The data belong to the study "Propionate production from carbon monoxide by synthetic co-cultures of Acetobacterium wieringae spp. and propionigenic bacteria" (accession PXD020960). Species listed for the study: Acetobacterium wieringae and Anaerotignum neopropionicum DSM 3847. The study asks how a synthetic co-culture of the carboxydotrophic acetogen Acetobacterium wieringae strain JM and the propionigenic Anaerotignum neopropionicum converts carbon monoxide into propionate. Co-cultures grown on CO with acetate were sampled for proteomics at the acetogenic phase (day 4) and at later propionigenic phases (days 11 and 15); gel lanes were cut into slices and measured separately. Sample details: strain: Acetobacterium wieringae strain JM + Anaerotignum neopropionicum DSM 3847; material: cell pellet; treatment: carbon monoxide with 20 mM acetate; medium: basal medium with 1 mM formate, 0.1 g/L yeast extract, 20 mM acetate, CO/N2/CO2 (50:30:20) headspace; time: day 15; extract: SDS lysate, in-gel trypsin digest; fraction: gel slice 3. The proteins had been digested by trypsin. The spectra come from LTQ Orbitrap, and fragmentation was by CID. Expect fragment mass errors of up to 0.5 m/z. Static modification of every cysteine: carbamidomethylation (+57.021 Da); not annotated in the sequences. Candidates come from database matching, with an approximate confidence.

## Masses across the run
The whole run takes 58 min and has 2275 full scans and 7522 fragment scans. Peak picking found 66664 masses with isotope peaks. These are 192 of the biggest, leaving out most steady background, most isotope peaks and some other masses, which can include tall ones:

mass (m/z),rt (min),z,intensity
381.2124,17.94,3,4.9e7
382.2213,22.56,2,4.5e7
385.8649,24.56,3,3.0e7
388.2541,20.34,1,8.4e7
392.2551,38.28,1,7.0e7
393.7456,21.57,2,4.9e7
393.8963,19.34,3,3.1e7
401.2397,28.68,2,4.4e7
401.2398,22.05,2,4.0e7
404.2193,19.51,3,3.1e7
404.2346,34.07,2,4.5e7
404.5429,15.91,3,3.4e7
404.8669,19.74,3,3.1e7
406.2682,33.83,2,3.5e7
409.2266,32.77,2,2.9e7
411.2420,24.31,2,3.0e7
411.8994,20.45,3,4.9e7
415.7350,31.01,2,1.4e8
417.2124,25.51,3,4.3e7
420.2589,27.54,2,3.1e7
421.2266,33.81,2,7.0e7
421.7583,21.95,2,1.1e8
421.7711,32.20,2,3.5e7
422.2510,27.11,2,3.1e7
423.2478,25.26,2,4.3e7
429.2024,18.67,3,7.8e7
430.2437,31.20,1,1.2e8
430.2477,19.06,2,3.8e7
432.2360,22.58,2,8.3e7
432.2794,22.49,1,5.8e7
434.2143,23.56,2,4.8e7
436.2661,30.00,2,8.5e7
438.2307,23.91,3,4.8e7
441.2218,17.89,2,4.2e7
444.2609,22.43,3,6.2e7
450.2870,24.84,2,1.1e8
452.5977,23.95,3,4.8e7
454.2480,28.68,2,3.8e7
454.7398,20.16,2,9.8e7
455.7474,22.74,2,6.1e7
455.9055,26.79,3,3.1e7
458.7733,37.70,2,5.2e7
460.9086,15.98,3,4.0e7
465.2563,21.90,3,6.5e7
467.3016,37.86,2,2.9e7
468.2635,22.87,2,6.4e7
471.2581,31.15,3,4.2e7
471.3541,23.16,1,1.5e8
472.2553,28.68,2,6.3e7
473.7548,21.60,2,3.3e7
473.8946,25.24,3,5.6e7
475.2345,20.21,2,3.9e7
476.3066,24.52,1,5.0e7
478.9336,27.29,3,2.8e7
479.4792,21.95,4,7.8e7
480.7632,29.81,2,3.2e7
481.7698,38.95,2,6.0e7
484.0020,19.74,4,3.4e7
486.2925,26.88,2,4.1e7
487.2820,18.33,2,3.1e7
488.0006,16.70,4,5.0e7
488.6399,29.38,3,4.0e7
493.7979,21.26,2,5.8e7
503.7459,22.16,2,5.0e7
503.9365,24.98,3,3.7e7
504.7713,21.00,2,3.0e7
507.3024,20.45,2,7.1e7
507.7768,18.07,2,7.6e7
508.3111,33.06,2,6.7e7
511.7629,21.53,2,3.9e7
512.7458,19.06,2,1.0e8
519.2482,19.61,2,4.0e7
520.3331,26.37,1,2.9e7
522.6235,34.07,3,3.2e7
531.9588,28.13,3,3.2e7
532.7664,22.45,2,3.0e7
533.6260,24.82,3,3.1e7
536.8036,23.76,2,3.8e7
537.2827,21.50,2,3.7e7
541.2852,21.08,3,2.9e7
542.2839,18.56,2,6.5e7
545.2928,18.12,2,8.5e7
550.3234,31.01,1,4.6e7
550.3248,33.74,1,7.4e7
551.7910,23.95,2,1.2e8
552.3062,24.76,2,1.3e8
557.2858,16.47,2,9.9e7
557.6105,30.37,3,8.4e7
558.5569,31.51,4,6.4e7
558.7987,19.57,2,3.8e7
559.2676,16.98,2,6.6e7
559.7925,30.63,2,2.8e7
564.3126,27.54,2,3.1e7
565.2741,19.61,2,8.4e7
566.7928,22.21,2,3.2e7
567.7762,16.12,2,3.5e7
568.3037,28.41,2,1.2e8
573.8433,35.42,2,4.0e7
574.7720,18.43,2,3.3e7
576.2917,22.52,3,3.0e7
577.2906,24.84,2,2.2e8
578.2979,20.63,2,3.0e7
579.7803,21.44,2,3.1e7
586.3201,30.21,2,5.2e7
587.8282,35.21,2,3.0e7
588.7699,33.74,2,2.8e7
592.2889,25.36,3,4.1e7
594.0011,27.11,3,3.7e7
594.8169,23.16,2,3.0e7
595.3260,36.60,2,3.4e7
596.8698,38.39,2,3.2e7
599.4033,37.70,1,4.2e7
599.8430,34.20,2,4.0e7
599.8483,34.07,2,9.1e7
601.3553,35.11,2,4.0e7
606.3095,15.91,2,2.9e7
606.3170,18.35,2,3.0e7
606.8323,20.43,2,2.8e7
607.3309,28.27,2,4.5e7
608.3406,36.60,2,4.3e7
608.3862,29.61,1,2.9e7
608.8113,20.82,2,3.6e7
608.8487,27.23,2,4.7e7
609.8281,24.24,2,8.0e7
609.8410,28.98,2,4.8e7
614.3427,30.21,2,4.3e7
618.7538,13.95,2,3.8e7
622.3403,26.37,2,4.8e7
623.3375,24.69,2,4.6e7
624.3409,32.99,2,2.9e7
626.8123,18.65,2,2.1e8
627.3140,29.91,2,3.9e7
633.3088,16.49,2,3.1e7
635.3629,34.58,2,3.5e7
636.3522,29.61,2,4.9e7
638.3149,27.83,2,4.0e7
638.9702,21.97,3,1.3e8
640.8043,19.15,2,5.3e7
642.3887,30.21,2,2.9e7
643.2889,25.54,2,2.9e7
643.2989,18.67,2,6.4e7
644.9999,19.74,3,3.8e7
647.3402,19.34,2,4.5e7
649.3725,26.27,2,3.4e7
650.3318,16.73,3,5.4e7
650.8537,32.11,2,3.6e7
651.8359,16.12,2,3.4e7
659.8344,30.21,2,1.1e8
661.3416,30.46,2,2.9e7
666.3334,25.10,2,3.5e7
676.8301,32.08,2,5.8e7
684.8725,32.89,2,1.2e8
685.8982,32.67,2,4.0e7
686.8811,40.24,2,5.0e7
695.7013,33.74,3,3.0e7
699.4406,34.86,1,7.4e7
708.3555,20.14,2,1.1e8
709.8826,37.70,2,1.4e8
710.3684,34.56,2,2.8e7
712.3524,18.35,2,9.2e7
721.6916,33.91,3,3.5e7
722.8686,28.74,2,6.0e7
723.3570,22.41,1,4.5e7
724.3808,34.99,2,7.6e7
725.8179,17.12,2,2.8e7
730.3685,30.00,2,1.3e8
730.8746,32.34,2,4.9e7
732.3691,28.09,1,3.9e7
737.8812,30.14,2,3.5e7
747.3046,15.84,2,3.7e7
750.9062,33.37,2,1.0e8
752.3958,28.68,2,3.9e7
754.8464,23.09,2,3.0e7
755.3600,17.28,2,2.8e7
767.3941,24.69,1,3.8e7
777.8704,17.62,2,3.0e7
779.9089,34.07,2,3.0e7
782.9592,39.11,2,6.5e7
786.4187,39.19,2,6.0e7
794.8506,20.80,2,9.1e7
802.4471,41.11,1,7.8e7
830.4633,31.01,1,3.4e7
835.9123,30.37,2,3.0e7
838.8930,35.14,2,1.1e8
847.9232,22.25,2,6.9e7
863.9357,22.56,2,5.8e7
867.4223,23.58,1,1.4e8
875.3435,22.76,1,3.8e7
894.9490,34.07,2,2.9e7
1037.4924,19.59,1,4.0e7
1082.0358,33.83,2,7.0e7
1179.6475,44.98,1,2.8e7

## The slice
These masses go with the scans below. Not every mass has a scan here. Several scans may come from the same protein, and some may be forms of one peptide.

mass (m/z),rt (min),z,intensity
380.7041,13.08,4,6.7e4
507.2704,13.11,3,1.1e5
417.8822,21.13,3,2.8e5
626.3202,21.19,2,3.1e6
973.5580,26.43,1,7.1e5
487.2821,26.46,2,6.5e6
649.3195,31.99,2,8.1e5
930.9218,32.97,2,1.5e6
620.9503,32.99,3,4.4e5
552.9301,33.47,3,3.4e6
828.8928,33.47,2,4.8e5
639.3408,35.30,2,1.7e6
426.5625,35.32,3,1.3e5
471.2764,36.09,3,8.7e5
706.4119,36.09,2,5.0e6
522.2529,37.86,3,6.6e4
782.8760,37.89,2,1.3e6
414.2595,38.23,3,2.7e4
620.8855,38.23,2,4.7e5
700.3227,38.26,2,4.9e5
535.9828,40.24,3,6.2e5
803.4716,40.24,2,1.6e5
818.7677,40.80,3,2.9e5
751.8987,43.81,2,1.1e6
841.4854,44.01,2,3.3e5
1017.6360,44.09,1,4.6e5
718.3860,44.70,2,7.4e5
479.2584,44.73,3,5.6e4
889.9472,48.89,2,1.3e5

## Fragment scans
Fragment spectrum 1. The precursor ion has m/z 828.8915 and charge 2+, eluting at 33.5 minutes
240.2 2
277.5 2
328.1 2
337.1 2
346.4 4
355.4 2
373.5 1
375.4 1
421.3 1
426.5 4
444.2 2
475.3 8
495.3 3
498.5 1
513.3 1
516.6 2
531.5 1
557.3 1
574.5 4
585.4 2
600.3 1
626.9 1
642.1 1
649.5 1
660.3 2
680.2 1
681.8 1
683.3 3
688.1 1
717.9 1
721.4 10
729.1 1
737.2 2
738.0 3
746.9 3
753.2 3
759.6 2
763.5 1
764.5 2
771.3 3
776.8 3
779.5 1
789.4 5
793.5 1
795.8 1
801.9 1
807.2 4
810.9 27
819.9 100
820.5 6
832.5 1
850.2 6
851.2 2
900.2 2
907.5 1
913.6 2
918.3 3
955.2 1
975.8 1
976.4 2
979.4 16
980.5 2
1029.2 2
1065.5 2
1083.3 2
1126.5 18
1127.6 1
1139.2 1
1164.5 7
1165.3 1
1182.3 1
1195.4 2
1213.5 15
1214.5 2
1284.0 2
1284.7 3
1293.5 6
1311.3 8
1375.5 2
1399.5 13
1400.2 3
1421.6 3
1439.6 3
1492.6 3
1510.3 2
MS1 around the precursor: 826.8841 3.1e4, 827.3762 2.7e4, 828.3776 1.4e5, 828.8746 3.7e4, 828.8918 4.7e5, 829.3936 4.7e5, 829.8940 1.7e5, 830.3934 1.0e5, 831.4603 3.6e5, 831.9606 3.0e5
ID: EKDASFEEFVEQAK, high
Protein: Thiamine-phosphate synthase (thiE, A0A136WHI1, Anaerotignum neopropionicum)
What each peak is: 475.3 = y4; 574.5 = y5; 721.4 = y6; 850.2 = y7; 979.4 = y8; 1126.5 = y9; 1213.5 = y10; 1284.7 = y11; 1399.5 = y12; 764.5 = y13++; 807.2 = b7; 1083.3 = b9; 1439.6 = b12; 1195.4 = y10-H2O; 789.4 = b7-H2O; 918.3 = b8-H2O; 1065.5 = b9-H2O; 1164.5 = b10-H2O; 1293.5 = b11-H2O; 1421.6 = b12-H2O; 1492.6 = b13-H2O; 819.9 = prec-H2O++; 851.2 = y7 isotope; 980.5 = y8 isotope; 1127.6 = y9 isotope; 1214.5 = y10 isotope

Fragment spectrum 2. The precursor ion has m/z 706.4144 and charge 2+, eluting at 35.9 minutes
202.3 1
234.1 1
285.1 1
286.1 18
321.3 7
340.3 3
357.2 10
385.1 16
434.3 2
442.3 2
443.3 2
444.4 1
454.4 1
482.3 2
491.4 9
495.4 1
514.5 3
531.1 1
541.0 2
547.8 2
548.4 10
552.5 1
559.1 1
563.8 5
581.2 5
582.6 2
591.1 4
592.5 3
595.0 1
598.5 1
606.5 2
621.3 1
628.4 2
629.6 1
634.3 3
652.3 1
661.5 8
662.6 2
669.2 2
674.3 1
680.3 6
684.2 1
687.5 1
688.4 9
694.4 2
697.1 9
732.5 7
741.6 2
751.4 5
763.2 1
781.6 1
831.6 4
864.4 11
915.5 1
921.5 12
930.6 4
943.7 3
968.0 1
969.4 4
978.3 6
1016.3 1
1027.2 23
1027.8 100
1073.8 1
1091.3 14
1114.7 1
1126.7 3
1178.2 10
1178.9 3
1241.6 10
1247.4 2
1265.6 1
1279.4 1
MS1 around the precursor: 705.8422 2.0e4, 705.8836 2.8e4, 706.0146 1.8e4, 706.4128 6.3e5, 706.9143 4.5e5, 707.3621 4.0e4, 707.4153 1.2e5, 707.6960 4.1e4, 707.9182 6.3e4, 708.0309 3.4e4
ID: AVDVPVVAIGGISSK, high
Protein: Thiamine-phosphate synthase (thiE, A0A136WHI1, Anaerotignum neopropionicum)
What each peak is: 321.3 = y3; 491.4 = y5; 548.4 = y6; 661.5 = y7; 732.5 = y8; 831.6 = y9; 930.6 = y10; 1027.8 = y11; 514.5 = y11++; 1126.7 = y12; 563.8 = y12++; 1241.6 = y13; 286.1 = b3; 385.1 = b4; 482.3 = b5; 581.2 = b6; 680.3 = b7; 751.4 = b8; 864.4 = b9; 921.5 = b10; 978.3 = b11; 1091.3 = b12; 1178.9 = b13; 357.2 = a4; 697.1 = prec-H2O++; 662.6 = y7 isotope

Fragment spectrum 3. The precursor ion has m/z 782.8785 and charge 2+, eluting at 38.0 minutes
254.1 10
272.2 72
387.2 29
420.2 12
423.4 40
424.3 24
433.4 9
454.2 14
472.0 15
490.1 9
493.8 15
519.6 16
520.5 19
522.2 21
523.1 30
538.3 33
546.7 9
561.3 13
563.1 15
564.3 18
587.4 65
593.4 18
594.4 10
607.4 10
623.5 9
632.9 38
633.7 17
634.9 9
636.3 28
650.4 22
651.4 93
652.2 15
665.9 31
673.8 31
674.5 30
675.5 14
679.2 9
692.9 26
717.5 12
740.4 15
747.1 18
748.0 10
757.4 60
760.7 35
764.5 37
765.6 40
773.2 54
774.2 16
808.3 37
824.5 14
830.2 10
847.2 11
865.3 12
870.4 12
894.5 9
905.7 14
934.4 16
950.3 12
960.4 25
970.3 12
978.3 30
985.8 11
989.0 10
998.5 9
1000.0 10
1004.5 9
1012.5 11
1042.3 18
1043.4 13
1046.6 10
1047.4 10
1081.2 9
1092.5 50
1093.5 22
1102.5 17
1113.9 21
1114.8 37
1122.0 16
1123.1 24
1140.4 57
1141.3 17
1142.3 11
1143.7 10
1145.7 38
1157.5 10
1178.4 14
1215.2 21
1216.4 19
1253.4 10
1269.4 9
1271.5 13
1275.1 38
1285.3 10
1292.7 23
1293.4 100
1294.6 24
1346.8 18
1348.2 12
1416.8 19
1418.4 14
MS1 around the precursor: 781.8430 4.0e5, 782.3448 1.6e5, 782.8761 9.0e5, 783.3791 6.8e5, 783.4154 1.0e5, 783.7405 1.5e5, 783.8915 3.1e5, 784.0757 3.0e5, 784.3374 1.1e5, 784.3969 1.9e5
ID: GTNFCDIGLSIDPR, high
Protein: N-acetyl-gamma-glutamyl-phosphate reductase (argC, A0A5D0WIL3, Acetobacterium wieringae)
What each peak is: 272.2 = y2; 387.2 = y3; 587.4 = y5; 757.4 = y7; 870.4 = y8; 1145.7 = y10; 1292.7 = y11; 420.2 = b4; 808.3 = b7; 865.3 = b8; 978.3 = b9; 1178.4 = b11; 254.1 = y2-H2O; 563.1 = b5-NH3; 960.4 = b9-H2O; 1047.4 = b10-H2O

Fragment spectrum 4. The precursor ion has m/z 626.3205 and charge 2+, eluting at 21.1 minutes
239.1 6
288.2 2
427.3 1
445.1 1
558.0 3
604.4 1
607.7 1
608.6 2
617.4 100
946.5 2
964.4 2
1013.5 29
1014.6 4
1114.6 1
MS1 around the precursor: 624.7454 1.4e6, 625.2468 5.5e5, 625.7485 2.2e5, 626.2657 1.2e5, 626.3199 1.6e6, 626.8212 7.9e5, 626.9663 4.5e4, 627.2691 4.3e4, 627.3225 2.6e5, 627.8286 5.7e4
ID: HTPEIEQELR, fairly high
Protein: N-acetyl-gamma-glutamyl-phosphate reductase (argC, A0A5D0WIL3, Acetobacterium wieringae)
What each peak is: 288.2 = y2; 1013.5 = y8; 1114.6 = y9; 558.0 = y9++; 239.1 = b2; 964.4 = b8; 617.4 = prec-H2O++; 1014.6 = y8 isotope

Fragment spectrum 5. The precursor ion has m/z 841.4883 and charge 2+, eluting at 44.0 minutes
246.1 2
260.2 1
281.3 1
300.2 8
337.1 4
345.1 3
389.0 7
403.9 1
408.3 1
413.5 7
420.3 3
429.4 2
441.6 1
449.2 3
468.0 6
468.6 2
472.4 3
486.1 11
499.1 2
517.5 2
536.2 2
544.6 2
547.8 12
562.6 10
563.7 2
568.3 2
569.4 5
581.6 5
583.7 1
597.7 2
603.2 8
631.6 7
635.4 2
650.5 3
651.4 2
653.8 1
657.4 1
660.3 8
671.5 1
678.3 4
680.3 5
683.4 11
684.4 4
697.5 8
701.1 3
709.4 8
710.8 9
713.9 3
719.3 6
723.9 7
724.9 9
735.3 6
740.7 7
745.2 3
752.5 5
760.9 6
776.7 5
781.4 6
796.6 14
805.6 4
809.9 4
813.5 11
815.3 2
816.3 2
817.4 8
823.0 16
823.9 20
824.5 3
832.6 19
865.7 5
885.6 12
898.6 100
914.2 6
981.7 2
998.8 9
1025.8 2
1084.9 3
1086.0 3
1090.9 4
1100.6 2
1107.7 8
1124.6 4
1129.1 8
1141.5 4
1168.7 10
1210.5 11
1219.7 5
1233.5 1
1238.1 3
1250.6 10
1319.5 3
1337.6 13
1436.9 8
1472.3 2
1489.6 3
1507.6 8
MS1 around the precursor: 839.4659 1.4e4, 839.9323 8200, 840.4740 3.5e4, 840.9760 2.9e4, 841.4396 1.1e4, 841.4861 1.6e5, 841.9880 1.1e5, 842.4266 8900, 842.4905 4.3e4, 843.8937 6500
ID: ALTDLGILNNVNVVAR, medium
Protein: Putative binding protein (ACWI_31690, A0A1F2PEK5, Acetobacterium wieringae), if the peptide is right
What each peak is: 246.1 = y2; 345.1 = y3; 657.4 = y6; 885.6 = y8; 998.8 = y9; 1168.7 = y11; 1124.6 = b11; 1337.6 = b13; 1436.9 = b14; 1107.7 = b11-NH3; 486.1 = a5; 832.6 = prec-H2O++

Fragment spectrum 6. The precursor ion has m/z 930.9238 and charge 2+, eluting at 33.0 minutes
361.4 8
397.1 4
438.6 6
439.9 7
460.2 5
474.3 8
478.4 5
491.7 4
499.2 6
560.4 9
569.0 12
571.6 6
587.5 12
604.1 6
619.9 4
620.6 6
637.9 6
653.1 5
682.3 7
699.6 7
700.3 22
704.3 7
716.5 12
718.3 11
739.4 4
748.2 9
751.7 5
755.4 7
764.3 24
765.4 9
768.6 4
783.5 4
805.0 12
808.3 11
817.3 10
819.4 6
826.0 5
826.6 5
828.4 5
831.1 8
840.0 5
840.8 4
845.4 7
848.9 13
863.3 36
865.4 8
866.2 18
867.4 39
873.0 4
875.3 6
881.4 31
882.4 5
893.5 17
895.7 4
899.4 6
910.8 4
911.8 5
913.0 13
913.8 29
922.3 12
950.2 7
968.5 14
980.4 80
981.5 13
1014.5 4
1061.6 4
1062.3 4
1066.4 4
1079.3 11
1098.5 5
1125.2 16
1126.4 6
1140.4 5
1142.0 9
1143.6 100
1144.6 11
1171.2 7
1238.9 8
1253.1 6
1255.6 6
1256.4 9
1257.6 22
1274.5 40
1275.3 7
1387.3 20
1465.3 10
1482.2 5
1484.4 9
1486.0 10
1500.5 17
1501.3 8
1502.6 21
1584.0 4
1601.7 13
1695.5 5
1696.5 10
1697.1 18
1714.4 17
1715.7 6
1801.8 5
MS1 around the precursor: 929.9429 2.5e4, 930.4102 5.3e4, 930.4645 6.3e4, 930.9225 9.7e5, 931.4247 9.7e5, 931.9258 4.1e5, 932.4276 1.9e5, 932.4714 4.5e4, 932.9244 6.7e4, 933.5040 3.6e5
ID: GTVTDLMYSECNETIK, high
Protein: N-acetyl-gamma-glutamyl-phosphate reductase (argC, A0A5D0WIL3, Acetobacterium wieringae)
What each peak is: 361.4 = y3; 604.1 = y5; 764.3 = y6; 893.5 = y7; 980.4 = y8; 1143.6 = y9; 1274.5 = y10; 637.9 = y10++; 1502.6 = y12; 474.3 = b5; 587.5 = b6; 718.3 = b7; 881.4 = b8; 968.5 = b9; 1257.6 = b11; 1500.5 = b13; 1601.7 = b14; 875.3 = y7-H2O; 700.3 = b7-H2O; 863.3 = b8-H2O; 1079.3 = b10-H2O; 765.4 = y6 isotope; 882.4 = b8 isotope; 981.5 = y8 isotope; 1144.6 = y9 isotope; 1275.3 = y10 isotope

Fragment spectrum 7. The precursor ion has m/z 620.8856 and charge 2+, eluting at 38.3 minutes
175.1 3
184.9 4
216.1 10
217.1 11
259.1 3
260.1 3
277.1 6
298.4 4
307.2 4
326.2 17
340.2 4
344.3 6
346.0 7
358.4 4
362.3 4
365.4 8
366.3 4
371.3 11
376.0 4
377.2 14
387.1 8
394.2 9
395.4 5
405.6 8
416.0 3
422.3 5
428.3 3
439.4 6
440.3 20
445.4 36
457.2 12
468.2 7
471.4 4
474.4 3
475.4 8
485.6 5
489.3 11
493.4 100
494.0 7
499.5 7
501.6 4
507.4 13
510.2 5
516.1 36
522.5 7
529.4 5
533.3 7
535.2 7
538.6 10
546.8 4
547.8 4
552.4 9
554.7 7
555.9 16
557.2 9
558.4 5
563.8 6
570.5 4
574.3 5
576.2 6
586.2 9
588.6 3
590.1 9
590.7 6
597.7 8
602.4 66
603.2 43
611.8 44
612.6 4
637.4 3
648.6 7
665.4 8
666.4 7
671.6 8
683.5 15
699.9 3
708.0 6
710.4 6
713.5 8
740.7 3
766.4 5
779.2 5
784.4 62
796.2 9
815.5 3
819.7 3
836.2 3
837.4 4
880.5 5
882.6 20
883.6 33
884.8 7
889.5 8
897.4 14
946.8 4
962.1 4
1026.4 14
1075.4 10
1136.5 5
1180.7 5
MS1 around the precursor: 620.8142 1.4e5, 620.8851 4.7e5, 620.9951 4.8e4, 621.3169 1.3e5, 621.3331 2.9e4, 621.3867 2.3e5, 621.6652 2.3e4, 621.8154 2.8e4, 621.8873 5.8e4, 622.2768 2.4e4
ID: ATGNIIILGQLK, fairly high
Protein: Probable septum site-determining protein MinC (minC, A0A136WHN2, Anaerotignum neopropionicum)
What each peak is: 445.4 = y4; 671.6 = y6; 784.4 = y7; 897.4 = y8; 344.3 = b4; 457.2 = b5; 683.5 = b7; 796.2 = b8; 371.3 = y3-NH3; 428.3 = y4-NH3; 880.5 = y8-NH3; 326.2 = b4-H2O; 440.3 = b5-NH3; 552.4 = b6-H2O; 665.4 = b7-H2O; 611.8 = prec-H2O++

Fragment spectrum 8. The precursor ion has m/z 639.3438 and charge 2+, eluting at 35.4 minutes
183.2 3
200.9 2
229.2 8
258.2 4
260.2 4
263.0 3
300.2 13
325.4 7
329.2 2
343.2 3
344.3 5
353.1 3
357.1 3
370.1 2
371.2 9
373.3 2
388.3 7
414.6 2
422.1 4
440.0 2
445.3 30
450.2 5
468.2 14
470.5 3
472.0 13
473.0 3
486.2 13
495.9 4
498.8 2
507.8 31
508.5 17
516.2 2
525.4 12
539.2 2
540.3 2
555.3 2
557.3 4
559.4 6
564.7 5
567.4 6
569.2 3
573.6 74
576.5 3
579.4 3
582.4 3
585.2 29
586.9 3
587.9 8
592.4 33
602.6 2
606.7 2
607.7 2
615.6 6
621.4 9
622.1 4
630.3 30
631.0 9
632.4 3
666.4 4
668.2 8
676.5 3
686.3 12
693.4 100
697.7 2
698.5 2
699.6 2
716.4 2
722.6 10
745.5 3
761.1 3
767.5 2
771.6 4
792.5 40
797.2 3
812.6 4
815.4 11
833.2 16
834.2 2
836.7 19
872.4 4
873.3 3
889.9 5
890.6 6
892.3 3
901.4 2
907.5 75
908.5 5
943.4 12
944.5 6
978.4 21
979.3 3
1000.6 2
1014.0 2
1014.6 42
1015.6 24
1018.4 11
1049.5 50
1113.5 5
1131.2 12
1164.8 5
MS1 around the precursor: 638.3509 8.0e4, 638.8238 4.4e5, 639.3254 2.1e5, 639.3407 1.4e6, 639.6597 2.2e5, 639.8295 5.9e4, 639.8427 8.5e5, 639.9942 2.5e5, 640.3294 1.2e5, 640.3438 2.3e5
ID: LDAADVTFGQLK, high
Protein: Thiamine-phosphate synthase (thiE, A0A136WHI1, Anaerotignum neopropionicum)
What each peak is: 260.2 = y2; 445.3 = y4; 592.4 = y5; 693.4 = y6; 792.5 = y7; 907.5 = y8; 978.4 = y9; 1049.5 = y10; 525.4 = y10++; 229.2 = b2; 300.2 = b3; 371.2 = b4; 486.2 = b5; 585.2 = b6; 686.3 = b7; 833.2 = b8; 1018.4 = b10; 353.1 = b4-H2O; 468.2 = b5-H2O; 815.4 = b8-H2O; 872.4 = b9-H2O; 1113.5 = b11-H2O; 343.2 = a4; 630.3 = prec-H2O++; 834.2 = b8 isotope; 873.3 = b9-H2O isotope; 908.5 = y8 isotope; 979.3 = y9 isotope

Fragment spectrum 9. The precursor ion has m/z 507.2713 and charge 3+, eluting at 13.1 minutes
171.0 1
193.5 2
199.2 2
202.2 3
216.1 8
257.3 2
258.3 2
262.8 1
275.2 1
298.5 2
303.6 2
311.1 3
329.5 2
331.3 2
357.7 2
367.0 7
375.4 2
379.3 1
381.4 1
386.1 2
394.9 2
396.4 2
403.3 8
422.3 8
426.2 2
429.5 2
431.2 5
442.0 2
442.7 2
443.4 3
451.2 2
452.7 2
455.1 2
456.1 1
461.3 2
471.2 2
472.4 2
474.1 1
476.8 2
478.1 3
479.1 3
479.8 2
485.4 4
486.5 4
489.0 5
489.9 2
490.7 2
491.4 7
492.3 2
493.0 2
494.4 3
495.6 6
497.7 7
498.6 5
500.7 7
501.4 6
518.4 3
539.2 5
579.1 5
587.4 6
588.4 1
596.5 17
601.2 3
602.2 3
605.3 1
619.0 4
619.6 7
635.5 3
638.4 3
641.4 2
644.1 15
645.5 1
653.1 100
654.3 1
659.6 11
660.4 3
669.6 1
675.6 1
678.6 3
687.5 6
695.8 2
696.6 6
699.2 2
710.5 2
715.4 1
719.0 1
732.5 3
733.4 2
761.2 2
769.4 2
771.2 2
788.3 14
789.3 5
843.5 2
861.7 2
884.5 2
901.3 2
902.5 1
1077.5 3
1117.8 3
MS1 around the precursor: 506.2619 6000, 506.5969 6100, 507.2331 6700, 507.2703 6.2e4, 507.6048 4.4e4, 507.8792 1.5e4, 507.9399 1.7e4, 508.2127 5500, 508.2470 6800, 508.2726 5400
ID: SKINSEELTDKQK, high
Protein: Protein RecA (recA, A0A1F2PDI5, Acetobacterium wieringae)
What each peak is: 403.3 = y3; 518.4 = y4; 732.5 = y6; 596.5 = y10++; 653.1 = y11++; 216.1 = b2; 443.4 = b4; 659.6 = b6; 788.3 = b7; 1117.8 = b10; 687.5 = b12++; 644.1 = y11-H2O++; 199.2 = b2-NH3; 733.4 = y6 isotope; 789.3 = b7 isotope

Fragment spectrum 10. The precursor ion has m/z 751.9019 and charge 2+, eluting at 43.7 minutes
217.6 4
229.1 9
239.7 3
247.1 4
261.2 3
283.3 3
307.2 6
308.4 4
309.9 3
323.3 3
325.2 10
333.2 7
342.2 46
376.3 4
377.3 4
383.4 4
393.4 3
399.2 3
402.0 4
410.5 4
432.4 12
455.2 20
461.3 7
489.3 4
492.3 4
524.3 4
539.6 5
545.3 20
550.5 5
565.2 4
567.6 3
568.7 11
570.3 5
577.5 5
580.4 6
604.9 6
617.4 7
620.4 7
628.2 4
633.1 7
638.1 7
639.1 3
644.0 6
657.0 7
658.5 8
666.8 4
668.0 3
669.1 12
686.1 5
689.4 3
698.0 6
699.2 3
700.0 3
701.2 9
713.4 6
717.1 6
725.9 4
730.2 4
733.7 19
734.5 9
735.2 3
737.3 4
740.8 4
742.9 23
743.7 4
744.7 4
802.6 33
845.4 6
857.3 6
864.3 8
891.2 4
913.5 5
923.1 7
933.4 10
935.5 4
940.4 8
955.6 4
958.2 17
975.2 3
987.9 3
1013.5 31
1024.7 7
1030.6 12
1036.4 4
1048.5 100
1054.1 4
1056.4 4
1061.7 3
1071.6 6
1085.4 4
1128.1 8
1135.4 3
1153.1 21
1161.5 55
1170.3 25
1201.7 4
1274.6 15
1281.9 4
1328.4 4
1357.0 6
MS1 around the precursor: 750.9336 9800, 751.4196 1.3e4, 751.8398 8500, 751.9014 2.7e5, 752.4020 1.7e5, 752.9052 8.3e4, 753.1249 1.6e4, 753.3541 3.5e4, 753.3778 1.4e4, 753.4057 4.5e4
ID: NNLIDMGSIIVDAK, high
Protein: N-acetyl-gamma-glutamyl-phosphate reductase (argC, A0A5D0WIL3, Acetobacterium wieringae)
What each peak is: 333.2 = y3; 432.4 = y4; 545.3 = y5; 658.5 = y6; 802.6 = y8; 933.4 = y9; 1048.5 = y10; 1161.5 = y11; 1274.6 = y12; 229.1 = b2; 342.2 = b3; 455.2 = b4; 570.3 = b5; 701.2 = b6; 845.4 = b8; 958.2 = b9; 1071.6 = b10; 1170.3 = b11; 325.2 = b3-NH3; 940.4 = b9-H2O; 742.9 = prec-H2O++

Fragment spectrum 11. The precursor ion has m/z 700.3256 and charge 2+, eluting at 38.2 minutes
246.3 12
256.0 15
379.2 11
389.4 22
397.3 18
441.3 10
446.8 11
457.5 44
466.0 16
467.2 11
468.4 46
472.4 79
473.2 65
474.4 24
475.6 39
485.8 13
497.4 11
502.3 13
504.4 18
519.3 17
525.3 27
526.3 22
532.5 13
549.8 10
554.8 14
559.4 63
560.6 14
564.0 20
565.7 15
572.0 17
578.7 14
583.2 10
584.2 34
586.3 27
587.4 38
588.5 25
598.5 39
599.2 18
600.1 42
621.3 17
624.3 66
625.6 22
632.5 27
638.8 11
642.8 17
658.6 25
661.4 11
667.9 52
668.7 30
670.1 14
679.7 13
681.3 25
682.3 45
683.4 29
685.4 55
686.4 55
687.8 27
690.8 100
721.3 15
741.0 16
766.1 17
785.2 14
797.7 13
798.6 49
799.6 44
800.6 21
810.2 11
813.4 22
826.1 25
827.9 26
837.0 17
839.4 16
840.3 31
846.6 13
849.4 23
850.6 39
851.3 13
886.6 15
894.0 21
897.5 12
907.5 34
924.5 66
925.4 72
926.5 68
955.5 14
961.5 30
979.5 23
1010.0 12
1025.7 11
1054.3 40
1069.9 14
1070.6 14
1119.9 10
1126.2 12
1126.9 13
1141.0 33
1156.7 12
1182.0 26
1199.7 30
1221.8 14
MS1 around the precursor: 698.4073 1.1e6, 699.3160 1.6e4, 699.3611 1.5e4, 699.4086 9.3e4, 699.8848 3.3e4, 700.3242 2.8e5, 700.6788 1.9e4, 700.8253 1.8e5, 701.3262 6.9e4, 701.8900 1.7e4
Relative to scan 1, the neutral mass is about 257.13 Da lighter. Shared peaks include that scan's y6, y7 and y8.
ID: DASFEEFVEQAK, high
Protein: Thiamine-phosphate synthase (thiE, A0A136WHI1, Anaerotignum neopropionicum)
What each peak is: 721.3 = y6; 850.6 = y7; 979.5 = y8; 564.0 = y9++; 925.4 = b8; 1054.3 = b9; 256.0 = b3-H2O

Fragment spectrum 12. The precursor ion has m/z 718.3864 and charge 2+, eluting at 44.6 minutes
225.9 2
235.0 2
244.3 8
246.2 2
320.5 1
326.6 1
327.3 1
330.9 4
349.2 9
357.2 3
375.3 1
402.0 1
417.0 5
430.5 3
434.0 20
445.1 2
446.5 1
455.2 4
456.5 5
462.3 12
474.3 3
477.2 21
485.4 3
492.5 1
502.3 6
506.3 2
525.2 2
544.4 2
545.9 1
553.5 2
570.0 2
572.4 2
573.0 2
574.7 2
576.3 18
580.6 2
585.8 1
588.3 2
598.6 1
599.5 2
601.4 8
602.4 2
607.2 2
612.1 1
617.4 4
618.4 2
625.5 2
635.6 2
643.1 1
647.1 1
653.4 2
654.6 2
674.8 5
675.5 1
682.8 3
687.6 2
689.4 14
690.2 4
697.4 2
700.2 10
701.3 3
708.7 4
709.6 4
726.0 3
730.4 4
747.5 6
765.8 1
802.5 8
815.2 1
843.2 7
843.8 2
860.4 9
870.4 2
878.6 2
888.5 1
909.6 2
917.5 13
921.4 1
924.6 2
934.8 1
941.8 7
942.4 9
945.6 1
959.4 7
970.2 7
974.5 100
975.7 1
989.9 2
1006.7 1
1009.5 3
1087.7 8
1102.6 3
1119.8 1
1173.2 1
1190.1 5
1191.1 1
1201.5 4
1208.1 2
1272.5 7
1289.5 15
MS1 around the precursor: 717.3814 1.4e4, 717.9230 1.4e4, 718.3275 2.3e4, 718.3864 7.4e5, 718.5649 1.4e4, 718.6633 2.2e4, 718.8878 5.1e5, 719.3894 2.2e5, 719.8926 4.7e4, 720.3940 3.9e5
ID: YANIGDIIVCAVK, high
Protein: Large ribosomal subunit protein uL14 (rplN, A0A1F2PKH7, Acetobacterium wieringae)
What each peak is: 477.2 = y4; 576.3 = y5; 689.4 = y6; 802.5 = y7; 917.5 = y8; 974.5 = y9; 1087.7 = y10; 1201.5 = y11; 601.4 = y11++; 235.0 = b2; 349.2 = b3; 462.3 = b4; 747.5 = b7; 860.4 = b8; 959.4 = b9; 1289.5 = b12; 445.1 = b4-NH3; 502.3 = b5-NH3; 730.4 = b7-NH3; 942.4 = b9-NH3; 1102.6 = b10-NH3; 434.0 = a4; 709.6 = prec-H2O++; 690.2 = y6 isotope

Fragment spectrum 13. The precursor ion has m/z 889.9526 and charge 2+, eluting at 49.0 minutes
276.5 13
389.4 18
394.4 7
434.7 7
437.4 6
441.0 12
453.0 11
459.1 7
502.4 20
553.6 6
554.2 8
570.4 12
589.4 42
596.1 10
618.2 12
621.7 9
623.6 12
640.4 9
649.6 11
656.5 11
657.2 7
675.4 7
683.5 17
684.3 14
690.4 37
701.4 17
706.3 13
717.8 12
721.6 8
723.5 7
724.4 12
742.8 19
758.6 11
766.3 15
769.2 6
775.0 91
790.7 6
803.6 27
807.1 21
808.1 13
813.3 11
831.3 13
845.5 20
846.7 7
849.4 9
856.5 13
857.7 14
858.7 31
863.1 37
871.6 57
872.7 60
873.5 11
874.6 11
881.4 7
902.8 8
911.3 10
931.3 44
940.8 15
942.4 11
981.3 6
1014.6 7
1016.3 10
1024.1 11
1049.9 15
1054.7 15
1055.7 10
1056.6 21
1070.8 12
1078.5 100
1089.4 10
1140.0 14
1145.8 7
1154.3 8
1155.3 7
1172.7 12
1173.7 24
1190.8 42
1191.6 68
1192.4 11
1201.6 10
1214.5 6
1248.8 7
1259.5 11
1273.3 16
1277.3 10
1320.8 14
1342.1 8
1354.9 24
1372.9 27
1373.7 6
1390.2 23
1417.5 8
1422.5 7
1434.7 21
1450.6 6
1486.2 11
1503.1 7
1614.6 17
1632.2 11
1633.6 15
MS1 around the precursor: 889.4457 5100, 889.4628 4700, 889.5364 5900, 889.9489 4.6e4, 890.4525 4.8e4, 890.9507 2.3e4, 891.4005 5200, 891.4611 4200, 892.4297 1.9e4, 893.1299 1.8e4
ID: TENNELM(ox)QLTSLLEK, high
Protein: Probable septum site-determining protein MinC (minC, A0A136WHN2, Anaerotignum neopropionicum)
What each peak is: 389.4 = y3; 502.4 = y4; 589.4 = y5; 690.4 = y6; 803.6 = y7; 931.3 = y8; 1078.5 = y9; 1191.6 = y10; 1320.8 = y11; 1434.7 = y12; 775.0 = y13++; 459.1 = b4; 701.4 = b6; 1089.4 = b9; 1190.8 = b10; 683.5 = b6-H2O; 831.3 = b7-NH3; 1259.5 = b11-H2O; 1614.6 = b14-H2O; 1173.7 = y10-H2O or b10-NH3

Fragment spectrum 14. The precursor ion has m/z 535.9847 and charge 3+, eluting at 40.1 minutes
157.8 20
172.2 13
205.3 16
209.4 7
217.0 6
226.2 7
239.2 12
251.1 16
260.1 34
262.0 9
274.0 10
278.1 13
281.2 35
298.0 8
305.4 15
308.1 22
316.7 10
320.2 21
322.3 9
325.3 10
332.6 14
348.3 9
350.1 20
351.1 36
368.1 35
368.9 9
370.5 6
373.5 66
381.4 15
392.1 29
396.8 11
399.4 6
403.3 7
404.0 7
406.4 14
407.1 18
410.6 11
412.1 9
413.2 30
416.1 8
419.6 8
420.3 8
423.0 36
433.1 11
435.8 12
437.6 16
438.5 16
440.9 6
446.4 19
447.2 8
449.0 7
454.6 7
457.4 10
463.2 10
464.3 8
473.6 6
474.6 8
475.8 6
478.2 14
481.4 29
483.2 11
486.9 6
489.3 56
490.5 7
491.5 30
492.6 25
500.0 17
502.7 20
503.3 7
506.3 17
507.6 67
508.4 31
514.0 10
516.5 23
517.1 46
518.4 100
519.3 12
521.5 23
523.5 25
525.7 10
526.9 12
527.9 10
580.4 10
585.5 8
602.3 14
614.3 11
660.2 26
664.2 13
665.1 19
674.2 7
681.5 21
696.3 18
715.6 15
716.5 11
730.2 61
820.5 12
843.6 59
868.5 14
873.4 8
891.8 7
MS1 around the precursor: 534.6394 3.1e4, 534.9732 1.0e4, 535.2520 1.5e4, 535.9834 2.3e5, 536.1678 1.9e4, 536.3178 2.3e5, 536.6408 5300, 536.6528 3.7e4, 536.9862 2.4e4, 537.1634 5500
ID: TNHVIVVGAIDNLIK, high
Protein: N-acetyl-gamma-glutamyl-phosphate reductase (argC, A0A5D0WIL3, Acetobacterium wieringae)
What each peak is: 260.1 = y2; 373.5 = y3; 602.3 = y5; 715.6 = y6; 843.6 = y8; 521.5 = y10++; 696.3 = y13++; 820.5 = b8; 446.4 = b9++; 674.2 = b13++; 325.3 = a3

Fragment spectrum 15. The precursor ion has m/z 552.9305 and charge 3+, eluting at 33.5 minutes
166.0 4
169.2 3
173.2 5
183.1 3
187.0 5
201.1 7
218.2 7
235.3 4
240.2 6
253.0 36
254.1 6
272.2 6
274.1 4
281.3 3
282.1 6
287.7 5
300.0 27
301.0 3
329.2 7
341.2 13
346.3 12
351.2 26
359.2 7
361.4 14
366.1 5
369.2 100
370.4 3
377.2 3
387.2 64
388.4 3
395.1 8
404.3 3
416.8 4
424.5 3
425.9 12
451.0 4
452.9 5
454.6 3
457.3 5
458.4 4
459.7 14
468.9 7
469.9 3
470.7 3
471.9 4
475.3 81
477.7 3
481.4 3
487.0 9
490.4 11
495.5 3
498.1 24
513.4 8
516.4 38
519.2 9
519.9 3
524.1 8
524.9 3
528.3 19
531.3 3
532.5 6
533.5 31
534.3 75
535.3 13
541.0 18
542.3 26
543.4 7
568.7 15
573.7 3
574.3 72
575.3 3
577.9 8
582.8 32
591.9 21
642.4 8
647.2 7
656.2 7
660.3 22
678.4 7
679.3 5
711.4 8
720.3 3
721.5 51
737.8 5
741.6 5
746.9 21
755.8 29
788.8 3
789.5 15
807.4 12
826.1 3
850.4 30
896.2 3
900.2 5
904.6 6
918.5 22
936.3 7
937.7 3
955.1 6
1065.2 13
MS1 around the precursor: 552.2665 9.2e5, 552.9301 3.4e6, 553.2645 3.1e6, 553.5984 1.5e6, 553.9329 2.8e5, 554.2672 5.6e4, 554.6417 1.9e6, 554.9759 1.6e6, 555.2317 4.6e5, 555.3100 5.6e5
The same neutral mass as scan 1, at another charge and at about the same time. The peaks in common include scan 1's b7, y4, y5, y6 and y7.
ID: EKDASFEEFVEQAK, high
Protein: Thiamine-phosphate synthase (thiE, A0A136WHI1, Anaerotignum neopropionicum)
What each peak is: 218.2 = y2; 346.3 = y3; 475.3 = y4; 574.3 = y5; 721.5 = y6; 361.4 = y6++; 850.4 = y7; 425.9 = y7++; 490.4 = y8++; 531.3 = b5; 678.4 = b6; 807.4 = b7; 936.3 = b8; 542.3 = b9++; 591.9 = b10++; 660.3 = b6-H2O; 918.5 = b8-H2O; 459.7 = b8-H2O++; 533.5 = b9-H2O++; 582.8 = b10-H2O++; 711.4 = b12-H2O++; 746.9 = b13-H2O++; 575.3 = y5 isotope

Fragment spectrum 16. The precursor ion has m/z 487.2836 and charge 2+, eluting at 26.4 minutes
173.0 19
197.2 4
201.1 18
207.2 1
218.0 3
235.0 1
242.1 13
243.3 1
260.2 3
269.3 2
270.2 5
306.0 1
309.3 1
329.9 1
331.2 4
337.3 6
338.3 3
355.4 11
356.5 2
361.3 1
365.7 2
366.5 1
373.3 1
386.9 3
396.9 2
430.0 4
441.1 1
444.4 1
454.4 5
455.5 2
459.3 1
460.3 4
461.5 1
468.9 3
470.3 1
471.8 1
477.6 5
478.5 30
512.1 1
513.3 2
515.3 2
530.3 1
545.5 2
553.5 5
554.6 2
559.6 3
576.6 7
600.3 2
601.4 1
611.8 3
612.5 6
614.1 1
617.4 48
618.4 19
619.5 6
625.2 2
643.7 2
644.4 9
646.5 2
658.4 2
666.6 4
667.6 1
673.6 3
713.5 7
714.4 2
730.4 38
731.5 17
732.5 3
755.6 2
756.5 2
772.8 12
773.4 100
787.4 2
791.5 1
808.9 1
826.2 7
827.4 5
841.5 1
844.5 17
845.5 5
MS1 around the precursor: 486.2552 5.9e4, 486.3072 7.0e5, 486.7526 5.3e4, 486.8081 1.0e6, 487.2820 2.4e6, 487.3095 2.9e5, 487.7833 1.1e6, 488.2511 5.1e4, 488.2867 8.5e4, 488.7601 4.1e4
ID: TVEEALLAK, high
Protein: Thiamine-phosphate synthase (thiE, A0A136WHI1, Anaerotignum neopropionicum)
What each peak is: 218.0 = y2; 331.2 = y3; 515.3 = y5; 644.4 = y6; 773.4 = y7; 201.1 = b2; 625.2 = b6-H2O; 173.0 = a2; 478.5 = prec-H2O++

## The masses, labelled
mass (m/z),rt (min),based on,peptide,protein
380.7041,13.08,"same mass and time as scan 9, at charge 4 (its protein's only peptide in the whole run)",SKINSEELTDKQK,recA (rests on one peptide)
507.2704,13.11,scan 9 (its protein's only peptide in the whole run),SKINSEELTDKQK,recA (rests on one peptide)
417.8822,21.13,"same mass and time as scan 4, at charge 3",HTPEIEQELR,argC
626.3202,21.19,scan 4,HTPEIEQELR,argC
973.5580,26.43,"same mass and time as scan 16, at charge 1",TVEEALLAK,thiE
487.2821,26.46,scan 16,TVEEALLAK,thiE
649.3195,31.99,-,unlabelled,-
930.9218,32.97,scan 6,GTVTDLMYSECNETIK,argC
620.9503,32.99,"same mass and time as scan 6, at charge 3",GTVTDLMYSECNETIK,argC
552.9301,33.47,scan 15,EKDASFEEFVEQAK,thiE
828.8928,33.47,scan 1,EKDASFEEFVEQAK,thiE
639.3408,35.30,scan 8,LDAADVTFGQLK,thiE
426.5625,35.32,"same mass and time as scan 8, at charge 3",LDAADVTFGQLK,thiE
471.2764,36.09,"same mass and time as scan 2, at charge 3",AVDVPVVAIGGISSK,thiE
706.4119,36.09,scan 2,AVDVPVVAIGGISSK,thiE
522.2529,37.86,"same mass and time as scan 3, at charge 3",GTNFCDIGLSIDPR,argC
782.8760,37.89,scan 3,GTNFCDIGLSIDPR,argC
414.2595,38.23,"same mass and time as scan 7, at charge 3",ATGNIIILGQLK,minC
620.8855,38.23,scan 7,ATGNIIILGQLK,minC
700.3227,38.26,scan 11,DASFEEFVEQAK,thiE
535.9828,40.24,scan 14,TNHVIVVGAIDNLIK,argC
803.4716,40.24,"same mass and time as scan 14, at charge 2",TNHVIVVGAIDNLIK,argC
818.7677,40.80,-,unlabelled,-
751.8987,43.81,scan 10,NNLIDMGSIIVDAK,argC
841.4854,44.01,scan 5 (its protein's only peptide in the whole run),ALTDLGILNNVNVVAR (uncertain),"Putative binding protein (A0A1F2PEK5), if the peptide is right (rests on one peptide)"
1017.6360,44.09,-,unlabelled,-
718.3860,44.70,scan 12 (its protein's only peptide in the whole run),YANIGDIIVCAVK,rplN (rests on one peptide)
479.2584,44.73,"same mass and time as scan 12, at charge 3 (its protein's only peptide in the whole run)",YANIGDIIVCAVK,rplN (rests on one peptide)
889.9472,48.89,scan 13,TENNELM(ox)QLTSLLEK,minC

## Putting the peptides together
- Scans 1, 2, 8, 11, 15 and 16: 5 peptides of Thiamine-phosphate synthase (thiE, A0A136WHI1, Anaerotignum neopropionicum). These scans cover residues 43-56, 114-122, 141-152 and 157-171 of its 212 residues.
- Scans 3, 4, 6, 10 and 14: 5 peptides of N-acetyl-gamma-glutamyl-phosphate reductase (argC, A0A5D0WIL3, Acetobacterium wieringae). These scans cover residues 165-178, 187-202, 211-220 and 288-316 of its 346 residues.
- Scans 7 and 13: 2 peptides of Probable septum site-determining protein MinC (minC, A0A136WHN2, Anaerotignum neopropionicum). These scans cover residues 83-97 and 138-149 of its 210 residues.